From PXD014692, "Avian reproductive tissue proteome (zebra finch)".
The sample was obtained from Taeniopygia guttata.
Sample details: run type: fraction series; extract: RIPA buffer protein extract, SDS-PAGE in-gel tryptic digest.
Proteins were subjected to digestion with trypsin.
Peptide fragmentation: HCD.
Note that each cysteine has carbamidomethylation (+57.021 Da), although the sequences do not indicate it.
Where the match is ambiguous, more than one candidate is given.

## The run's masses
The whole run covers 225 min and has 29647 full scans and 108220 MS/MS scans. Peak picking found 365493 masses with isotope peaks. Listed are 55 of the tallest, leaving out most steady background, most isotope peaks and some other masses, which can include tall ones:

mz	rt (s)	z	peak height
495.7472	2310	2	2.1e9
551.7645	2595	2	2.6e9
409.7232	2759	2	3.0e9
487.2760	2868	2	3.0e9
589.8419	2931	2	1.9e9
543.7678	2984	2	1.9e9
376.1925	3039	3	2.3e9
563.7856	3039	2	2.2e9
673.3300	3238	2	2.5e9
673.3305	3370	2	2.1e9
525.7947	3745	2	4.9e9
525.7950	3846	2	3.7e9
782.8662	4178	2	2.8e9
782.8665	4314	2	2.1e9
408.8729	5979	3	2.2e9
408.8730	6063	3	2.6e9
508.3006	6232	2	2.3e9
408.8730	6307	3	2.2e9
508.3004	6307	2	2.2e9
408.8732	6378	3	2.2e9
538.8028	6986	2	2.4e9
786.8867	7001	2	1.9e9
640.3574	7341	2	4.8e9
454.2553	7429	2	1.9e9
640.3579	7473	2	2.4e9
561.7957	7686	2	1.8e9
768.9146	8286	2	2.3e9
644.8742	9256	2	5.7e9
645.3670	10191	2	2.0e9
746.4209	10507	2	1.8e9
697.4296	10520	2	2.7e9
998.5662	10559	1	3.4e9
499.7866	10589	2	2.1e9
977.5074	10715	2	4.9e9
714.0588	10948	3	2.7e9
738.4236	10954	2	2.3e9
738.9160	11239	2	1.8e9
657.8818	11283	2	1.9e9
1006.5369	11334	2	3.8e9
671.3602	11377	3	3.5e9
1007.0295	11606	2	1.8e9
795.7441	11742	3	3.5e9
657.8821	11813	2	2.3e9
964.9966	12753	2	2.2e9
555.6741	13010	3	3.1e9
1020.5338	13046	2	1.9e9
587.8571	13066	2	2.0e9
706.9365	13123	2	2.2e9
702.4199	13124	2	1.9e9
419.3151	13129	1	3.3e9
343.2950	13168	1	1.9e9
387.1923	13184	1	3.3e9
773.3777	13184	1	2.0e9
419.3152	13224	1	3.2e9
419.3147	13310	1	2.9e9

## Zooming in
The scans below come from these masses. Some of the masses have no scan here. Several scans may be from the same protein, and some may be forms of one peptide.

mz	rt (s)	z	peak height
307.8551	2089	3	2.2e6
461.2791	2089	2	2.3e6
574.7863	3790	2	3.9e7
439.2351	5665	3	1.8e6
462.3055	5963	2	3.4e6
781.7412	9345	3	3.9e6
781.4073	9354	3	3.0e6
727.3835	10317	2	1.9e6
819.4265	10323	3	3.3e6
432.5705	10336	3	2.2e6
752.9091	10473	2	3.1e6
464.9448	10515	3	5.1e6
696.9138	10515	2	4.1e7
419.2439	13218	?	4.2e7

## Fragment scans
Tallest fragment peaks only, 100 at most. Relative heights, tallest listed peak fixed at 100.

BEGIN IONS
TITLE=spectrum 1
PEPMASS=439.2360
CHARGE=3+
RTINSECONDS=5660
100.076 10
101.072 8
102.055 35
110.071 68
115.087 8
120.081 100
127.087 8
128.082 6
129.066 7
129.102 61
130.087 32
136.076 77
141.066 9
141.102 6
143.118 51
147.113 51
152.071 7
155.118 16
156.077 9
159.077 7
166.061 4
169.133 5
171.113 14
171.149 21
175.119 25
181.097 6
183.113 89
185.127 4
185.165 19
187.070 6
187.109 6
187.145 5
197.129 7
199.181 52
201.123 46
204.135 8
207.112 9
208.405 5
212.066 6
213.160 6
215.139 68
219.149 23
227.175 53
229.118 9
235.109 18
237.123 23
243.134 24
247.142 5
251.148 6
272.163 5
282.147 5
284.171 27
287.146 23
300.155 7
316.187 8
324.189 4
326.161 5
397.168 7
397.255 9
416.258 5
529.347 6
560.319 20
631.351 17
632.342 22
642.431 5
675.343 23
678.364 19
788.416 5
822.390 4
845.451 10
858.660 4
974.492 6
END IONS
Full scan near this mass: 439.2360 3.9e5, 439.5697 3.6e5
Proposed peptides:
1) EVLEGLDYLHK | 0.99
From: Serine/threonine-protein kinase OSR1 (OXSR1, H0YQ83)
Explained peaks: 136.076 Y immonium; 110.071 H immonium; 129.102 y1-H2O; 147.113 y1; 201.123 a2; 102.055 a1; 130.087 y1-NH3; 284.171 y2; 675.343 y5; 560.319 y4; 845.451 y7; 397.255 y3; 229.118 b2; 300.155 internal-LEG; 974.492 y8; 282.147 internal-LEG-H2O; 324.189 b3-H2O

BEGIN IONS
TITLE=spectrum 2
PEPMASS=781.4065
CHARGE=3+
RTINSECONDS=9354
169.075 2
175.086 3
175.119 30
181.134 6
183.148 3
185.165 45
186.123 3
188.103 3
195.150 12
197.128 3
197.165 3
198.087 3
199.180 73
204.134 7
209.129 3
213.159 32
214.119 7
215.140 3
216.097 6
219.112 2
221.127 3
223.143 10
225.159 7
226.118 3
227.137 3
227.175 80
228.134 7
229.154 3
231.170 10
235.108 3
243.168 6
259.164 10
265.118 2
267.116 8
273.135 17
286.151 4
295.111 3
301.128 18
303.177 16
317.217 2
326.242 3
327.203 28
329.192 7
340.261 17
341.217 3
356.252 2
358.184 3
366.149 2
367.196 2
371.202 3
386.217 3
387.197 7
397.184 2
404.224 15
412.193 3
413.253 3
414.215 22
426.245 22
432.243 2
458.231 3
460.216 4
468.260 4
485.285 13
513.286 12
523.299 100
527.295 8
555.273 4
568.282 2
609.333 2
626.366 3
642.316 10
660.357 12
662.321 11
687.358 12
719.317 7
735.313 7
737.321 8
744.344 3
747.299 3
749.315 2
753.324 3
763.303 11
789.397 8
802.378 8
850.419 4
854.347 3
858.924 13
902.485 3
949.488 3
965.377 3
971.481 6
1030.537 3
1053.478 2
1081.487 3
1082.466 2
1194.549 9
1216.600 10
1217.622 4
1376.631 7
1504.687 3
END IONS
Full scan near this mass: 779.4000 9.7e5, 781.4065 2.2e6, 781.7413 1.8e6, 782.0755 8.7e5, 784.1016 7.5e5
Proposed peptides:
1) LVNWIIVQCGEQIEHPPPGR | 0.99
From: Transgelin 3 (TAGLN3, H0ZTQ0)
Explained peaks: 523.299 y5; 185.165 a2; 213.159 b2; 175.119 y1; 327.203 b3; 414.215 internal-NWI; 426.245 y4; 485.285 a4; 858.924 y15^2; 660.357 y6; 195.150 b2-H2O; 513.286 b4; 1216.600 y11; 527.295 internal-NWII; 802.378 y14^2; 789.397 y7; 1376.631 y12; 329.192 y3; 850.419 y15-NH3^2; 326.242 internal-IIV; 341.217 internal-IVQ; 744.344 y13-NH3^2; 1030.537 y9; 626.366 b5; 413.253 internal-WII; 1504.687 y13; 902.485 y8; 609.333 b5-NH3

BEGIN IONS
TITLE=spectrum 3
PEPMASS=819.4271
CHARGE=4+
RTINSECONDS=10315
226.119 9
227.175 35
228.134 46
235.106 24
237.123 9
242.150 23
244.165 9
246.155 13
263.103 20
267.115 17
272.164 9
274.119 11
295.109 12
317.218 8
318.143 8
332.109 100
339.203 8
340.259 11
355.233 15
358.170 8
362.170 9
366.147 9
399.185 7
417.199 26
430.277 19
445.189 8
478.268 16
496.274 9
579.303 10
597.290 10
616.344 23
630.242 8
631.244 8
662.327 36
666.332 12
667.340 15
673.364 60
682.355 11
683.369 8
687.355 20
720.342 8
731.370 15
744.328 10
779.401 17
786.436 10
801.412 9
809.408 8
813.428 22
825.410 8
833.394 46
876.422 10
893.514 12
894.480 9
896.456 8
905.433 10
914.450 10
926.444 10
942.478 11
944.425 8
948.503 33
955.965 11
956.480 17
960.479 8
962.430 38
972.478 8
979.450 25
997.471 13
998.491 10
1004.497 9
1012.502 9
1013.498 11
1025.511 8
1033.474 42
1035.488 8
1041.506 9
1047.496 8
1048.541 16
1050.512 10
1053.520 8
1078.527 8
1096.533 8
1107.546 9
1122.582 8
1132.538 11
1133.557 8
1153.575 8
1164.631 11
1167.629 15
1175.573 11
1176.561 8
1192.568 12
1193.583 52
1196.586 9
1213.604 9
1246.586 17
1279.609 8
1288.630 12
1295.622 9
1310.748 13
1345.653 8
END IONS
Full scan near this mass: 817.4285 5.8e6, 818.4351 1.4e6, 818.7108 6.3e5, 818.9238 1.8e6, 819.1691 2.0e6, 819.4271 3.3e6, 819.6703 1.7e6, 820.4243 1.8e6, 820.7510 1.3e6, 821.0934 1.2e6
Proposed peptides: none found

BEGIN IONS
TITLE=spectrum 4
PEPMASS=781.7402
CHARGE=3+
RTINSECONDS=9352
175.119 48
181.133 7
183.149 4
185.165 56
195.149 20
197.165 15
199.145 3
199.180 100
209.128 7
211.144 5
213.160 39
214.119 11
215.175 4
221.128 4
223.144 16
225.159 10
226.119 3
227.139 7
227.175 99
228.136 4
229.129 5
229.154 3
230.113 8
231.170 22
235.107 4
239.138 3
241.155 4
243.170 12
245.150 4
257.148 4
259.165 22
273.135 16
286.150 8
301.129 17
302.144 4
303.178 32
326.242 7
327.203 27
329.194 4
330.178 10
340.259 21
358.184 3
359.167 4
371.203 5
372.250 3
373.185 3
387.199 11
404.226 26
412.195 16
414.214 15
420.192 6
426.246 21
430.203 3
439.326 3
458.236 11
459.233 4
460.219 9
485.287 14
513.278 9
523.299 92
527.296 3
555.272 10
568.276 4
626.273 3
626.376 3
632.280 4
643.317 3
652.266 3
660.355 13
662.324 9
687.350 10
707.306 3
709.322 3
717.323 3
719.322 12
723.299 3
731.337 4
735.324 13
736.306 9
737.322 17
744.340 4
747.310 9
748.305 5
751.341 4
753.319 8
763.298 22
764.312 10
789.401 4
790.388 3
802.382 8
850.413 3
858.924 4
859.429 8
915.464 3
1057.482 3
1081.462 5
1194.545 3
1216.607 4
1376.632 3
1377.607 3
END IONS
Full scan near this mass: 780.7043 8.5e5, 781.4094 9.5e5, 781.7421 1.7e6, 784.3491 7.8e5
Proposed peptides:
1) LVNWIIVQCGEQIEHPPPGR isolated at M+1 | 0.99
From: Transgelin 3 (TAGLN3, H0ZTQ0)
Explained peaks: 523.299 y5; 185.165 a2; 175.119 y1; 213.160 b2; 327.203 b3; 426.246 y4; 195.149 b2-H2O; 414.214 internal-NWI; 485.287 a4; 660.355 y6; 513.278 b4; 802.382 y14^2; 859.429 y15^2 13C; 326.242 internal-IIV; 1216.607 y11; 329.194 y3; 858.924 y15^2; 789.401 y7; 744.340 y13-NH3^2; 850.413 y15-NH3^2; 915.464 y16^2; 527.296 internal-NWII; 1376.632 y12

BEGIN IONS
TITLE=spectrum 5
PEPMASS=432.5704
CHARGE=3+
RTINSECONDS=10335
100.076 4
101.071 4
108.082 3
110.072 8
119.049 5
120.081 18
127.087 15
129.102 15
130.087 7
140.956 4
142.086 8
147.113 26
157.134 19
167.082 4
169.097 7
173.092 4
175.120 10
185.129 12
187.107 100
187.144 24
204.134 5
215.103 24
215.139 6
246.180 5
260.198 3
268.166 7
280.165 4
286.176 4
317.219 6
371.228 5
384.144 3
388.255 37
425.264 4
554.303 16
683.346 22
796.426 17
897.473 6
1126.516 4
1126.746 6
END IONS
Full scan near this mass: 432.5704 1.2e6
Proposed peptides:
1) DVLATIEEHLR | 0.99
From: Aquaporin-3 (AQP3, H0YTV5)
Explained peaks: 187.107 a2; 215.103 b2; 187.144 internal-TI-CO; 683.346 y5; 157.134 internal-LA-CO; 796.426 y6; 554.303 y4; 185.129 internal-LA; 175.120 y1; 110.072 H immonium; 268.166 internal-LAT-H2O; 897.473 y7; 215.139 internal-TI; 173.092 internal-AT; 286.176 internal-LAT; 425.264 y3

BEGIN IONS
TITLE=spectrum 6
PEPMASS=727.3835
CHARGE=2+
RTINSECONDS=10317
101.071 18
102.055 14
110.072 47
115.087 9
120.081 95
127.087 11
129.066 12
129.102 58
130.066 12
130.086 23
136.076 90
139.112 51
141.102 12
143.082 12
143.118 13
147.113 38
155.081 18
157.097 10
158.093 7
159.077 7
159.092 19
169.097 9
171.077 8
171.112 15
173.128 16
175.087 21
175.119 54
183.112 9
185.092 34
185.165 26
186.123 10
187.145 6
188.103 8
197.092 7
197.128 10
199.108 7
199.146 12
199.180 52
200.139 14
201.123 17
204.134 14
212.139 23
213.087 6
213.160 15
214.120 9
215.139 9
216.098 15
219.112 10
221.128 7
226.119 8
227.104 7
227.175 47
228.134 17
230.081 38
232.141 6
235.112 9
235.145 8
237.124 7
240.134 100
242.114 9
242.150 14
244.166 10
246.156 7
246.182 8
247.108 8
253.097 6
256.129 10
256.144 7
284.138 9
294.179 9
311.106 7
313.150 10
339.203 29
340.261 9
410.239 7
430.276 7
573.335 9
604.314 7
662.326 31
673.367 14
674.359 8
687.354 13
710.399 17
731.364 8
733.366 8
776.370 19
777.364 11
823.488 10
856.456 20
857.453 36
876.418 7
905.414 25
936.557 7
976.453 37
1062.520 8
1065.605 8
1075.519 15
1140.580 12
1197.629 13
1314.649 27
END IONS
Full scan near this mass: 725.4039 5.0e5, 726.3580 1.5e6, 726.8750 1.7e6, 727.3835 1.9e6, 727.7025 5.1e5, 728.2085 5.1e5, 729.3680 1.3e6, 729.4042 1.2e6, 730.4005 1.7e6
Proposed peptides: not identified

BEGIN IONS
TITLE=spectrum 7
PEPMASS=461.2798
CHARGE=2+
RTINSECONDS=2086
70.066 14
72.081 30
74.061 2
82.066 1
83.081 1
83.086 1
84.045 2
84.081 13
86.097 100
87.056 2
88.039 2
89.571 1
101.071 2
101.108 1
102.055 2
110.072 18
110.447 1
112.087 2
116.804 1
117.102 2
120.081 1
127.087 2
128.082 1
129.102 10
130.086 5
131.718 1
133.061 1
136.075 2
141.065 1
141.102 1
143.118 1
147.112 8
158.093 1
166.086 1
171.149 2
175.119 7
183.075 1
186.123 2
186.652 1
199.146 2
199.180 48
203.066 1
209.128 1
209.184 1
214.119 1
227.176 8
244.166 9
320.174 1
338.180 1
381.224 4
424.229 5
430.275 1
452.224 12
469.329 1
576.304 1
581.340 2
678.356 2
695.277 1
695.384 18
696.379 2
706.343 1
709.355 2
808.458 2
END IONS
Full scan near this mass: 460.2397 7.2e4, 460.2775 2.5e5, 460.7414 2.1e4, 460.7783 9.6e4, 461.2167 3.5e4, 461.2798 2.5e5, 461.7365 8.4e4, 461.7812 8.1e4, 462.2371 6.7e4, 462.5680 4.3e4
Proposed peptides:
1) LINSLHPK | 0.98
From: Transgelin 3 (TAGLN3, H0ZTQ0)
Explained peaks: 86.097 L/I immonium; 199.180 a2; 695.384 y6; 110.072 H immonium; 70.066 P immonium; 84.081 K-NH3 immonium; 452.224 internal-NSLH; 129.102 y1-H2O; 244.166 y2; 147.112 y1; 227.176 b2; 130.086 y1-NH3; 381.224 y3; 581.340 y5; 87.056 N immonium; 678.356 y6-NH3; 808.458 y7; 338.180 internal-SLH; 101.108 K immonium; 320.174 internal-SLH-H2O

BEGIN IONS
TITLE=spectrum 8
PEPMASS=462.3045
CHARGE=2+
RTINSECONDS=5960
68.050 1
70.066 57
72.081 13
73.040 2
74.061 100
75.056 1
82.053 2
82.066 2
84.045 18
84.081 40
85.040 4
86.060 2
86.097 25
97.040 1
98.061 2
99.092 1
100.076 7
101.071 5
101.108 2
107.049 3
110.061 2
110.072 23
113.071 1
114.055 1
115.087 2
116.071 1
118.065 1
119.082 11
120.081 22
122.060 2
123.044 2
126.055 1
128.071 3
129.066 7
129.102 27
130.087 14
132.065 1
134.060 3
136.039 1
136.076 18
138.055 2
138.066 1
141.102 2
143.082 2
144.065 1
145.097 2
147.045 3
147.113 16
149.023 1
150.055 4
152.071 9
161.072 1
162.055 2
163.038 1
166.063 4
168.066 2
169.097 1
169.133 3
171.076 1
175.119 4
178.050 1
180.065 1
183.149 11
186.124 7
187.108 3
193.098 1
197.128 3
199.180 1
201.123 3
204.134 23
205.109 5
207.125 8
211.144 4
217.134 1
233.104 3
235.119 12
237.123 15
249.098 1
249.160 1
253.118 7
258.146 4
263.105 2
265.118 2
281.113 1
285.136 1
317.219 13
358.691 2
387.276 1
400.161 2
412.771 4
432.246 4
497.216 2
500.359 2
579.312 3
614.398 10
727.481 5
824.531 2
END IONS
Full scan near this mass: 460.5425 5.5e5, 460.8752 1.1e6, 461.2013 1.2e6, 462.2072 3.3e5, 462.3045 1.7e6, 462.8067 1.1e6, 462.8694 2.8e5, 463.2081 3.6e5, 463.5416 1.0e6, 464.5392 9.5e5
Proposed peptides:
1) VPINLVLR | 0.99
From: Serine/threonine-protein kinase OSR1 (OXSR1, H0YQ83)
Explained peaks: 70.066 P immonium; 86.097 L/I immonium; 72.081 V immonium; 614.398 y5; 727.481 y6; 175.119 y1; 412.771 y7^2; 197.128 b2; 169.133 a2; 824.531 y7; 500.359 y4; 387.276 y3

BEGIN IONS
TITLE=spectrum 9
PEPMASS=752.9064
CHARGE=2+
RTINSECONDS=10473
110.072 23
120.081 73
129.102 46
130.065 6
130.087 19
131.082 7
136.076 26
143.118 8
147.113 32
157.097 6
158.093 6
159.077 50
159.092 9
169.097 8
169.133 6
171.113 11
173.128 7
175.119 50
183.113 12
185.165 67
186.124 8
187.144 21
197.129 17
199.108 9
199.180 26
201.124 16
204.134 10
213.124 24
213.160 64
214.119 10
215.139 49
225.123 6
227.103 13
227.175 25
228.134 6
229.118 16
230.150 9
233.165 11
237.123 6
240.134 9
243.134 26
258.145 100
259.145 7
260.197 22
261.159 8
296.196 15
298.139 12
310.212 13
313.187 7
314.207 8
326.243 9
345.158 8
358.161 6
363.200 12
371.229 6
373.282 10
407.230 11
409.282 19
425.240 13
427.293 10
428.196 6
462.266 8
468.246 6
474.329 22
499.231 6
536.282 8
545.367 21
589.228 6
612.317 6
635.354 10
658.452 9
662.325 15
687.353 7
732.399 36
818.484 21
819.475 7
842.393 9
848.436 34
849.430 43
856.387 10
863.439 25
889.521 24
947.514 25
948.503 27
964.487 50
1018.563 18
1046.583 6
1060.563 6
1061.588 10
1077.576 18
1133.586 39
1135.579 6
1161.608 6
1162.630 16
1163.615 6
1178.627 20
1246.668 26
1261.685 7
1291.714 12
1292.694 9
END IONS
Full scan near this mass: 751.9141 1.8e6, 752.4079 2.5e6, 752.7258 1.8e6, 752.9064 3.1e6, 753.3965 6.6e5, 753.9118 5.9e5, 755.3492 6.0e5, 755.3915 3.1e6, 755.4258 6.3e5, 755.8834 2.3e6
Proposed peptides:
1) TGVLDEACIATILK isolated at M+1 | 0.99
From: Serine/threonine-protein kinase OSR1 (OXSR1, H0YQ83)
Explained peaks: 258.145 b3; 159.077 b2; 129.102 y1-H2O; 1133.586 y10; 147.113 y1; 1246.668 y11; 889.521 y8; 260.197 y2; 474.329 y4; 545.367 y5; 818.484 y7; 130.087 y1-NH3; 1018.563 y9; 373.282 y3; 658.452 y6; 240.134 b3-H2O; 230.150 a3; 345.158 internal-ACI; 131.082 a2; 371.229 b4; 468.246 b5-H2O; 358.161 internal-LDE

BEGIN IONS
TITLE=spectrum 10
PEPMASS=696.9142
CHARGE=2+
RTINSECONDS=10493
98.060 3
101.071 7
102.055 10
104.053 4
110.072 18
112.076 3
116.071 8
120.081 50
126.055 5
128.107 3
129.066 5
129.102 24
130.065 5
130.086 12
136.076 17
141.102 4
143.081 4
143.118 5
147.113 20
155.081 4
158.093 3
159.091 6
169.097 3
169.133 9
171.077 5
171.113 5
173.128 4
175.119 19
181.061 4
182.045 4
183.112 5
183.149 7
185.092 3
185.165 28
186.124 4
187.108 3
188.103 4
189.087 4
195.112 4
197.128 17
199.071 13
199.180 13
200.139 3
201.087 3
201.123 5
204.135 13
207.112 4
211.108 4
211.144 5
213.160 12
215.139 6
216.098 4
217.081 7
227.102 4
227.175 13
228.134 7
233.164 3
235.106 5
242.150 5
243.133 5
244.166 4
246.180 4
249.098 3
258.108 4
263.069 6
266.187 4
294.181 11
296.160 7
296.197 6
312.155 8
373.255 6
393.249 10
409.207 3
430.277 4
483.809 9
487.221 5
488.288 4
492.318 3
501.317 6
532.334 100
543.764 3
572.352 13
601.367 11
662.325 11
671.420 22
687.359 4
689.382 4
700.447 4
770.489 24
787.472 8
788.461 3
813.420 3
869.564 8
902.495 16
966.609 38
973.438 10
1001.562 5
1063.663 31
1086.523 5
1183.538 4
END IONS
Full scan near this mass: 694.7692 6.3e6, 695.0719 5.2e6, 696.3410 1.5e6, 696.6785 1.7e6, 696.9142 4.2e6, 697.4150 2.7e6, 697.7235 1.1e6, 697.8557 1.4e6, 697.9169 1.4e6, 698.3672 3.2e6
Proposed peptides:
1) ESLPPVVVAAAALR | 0.99
From: NADH dehydrogenase [ubiquinone] 1 alpha subcomplex subunit 7 (NDUFA7, A0A674H3K0)
Explained peaks: 532.334 y11^2; 966.609 y10; 1063.663 y11; 770.489 y8; 671.420 y7; 175.119 y1; 199.071 b2-H2O; 572.352 y6; 294.181 internal-PPV; 102.055 a1; 393.249 internal-PPVV; 483.809 y10^2; 312.155 b3-H2O; 869.564 y9; 217.081 b2; 296.197 internal-PVV; 501.317 y5; 242.150 internal-VAA; 189.087 a2; 430.277 y4; 409.207 b4-H2O; 492.318 internal-PPVVV; 158.093 y1-NH3

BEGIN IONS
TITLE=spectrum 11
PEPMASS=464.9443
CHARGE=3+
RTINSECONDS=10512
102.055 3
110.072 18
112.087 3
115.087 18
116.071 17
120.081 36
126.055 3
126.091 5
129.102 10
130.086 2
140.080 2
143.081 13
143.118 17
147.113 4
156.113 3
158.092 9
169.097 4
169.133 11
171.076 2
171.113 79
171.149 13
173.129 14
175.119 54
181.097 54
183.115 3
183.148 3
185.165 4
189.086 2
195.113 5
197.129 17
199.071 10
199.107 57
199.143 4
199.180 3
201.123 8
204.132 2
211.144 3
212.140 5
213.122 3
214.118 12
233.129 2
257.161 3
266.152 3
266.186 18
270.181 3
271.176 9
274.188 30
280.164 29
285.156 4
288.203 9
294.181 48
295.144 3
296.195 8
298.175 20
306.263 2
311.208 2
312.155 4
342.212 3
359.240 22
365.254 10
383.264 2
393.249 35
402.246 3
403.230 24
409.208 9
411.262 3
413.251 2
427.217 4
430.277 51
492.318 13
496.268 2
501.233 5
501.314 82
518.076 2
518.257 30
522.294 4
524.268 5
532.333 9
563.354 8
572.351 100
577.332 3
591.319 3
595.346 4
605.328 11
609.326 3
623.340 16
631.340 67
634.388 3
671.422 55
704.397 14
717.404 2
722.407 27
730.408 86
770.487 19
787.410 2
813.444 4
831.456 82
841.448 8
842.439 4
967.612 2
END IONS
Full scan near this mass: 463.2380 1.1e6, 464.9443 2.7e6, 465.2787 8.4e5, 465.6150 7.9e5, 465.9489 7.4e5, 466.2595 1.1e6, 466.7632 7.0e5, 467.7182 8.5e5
Same neutral mass as scan 10, in a different charge state and at about the same time. Shared peaks include scan 10's y1, y4, y5, y6, y7, y8 and y11^2.
Proposed peptides:
1) ESLPPVVVAAAALR | 0.99
From: NADH dehydrogenase [ubiquinone] 1 alpha subcomplex subunit 7 (NDUFA7, A0A674H3K0)
Explained peaks: 572.351 y6; 501.314 y5; 671.422 y7; 175.119 y1; 430.277 y4; 294.181 internal-PPV; 393.249 internal-PPVV; 280.164 internal-SLP-H2O; 722.407 b7; 359.240 y3; 298.175 internal-SLP; 770.487 y8; 623.340 b6; 704.397 b7-H2O; 492.318 internal-PPVVV; 214.118 internal-AAA; 605.328 b6-H2O; 199.071 b2-H2O; 409.208 b4-H2O; 532.333 y11^2; 271.176 y2-NH3; 288.203 y2; 158.092 y1-NH3; 563.354 internal-PPVVVA; 296.195 internal-PVV; 524.268 b5; 312.155 b3-H2O; 595.346 a6; 285.156 internal-AAAA; 427.217 b4; 102.055 a1; 112.087 R-NH3 immonium; 342.212 y3-NH3; 270.181 internal-VVA; 189.086 a2; 413.251 y4-NH3

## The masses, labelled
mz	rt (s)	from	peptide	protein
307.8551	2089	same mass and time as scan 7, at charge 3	LINSLHPK	TAGLN3
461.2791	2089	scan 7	LINSLHPK	TAGLN3
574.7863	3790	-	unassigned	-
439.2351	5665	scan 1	EVLEGLDYLHK	OXSR1
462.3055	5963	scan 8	VPINLVLR	OXSR1
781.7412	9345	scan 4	LVNWIIVQCGEQIEHPPPGR isolated at M+1	TAGLN3
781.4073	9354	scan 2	LVNWIIVQCGEQIEHPPPGR	TAGLN3
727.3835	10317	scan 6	unassigned	-
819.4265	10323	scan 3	unassigned	-
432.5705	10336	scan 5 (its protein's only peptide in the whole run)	DVLATIEEHLR	AQP3 (rests on one peptide)
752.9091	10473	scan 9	TGVLDEACIATILK isolated at M+1	OXSR1
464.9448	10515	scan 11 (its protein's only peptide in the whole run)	ESLPPVVVAAAALR	NDUFA7 (rests on one peptide)
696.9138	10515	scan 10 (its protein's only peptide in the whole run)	ESLPPVVVAAAALR	NDUFA7 (rests on one peptide)
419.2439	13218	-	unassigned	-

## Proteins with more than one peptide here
- Scans 1, 8 and 9: 3 peptides of Serine/threonine-protein kinase OSR1 (OXSR1, H0YQ83). These scans cover residues 115-139 and 452-459 of its 551 residues.
- Scans 2, 4 and 7: 2 peptides of Transgelin 3 (TAGLN3, H0ZTQ0). These scans cover residues 30-49 and 65-72 of its 229 residues.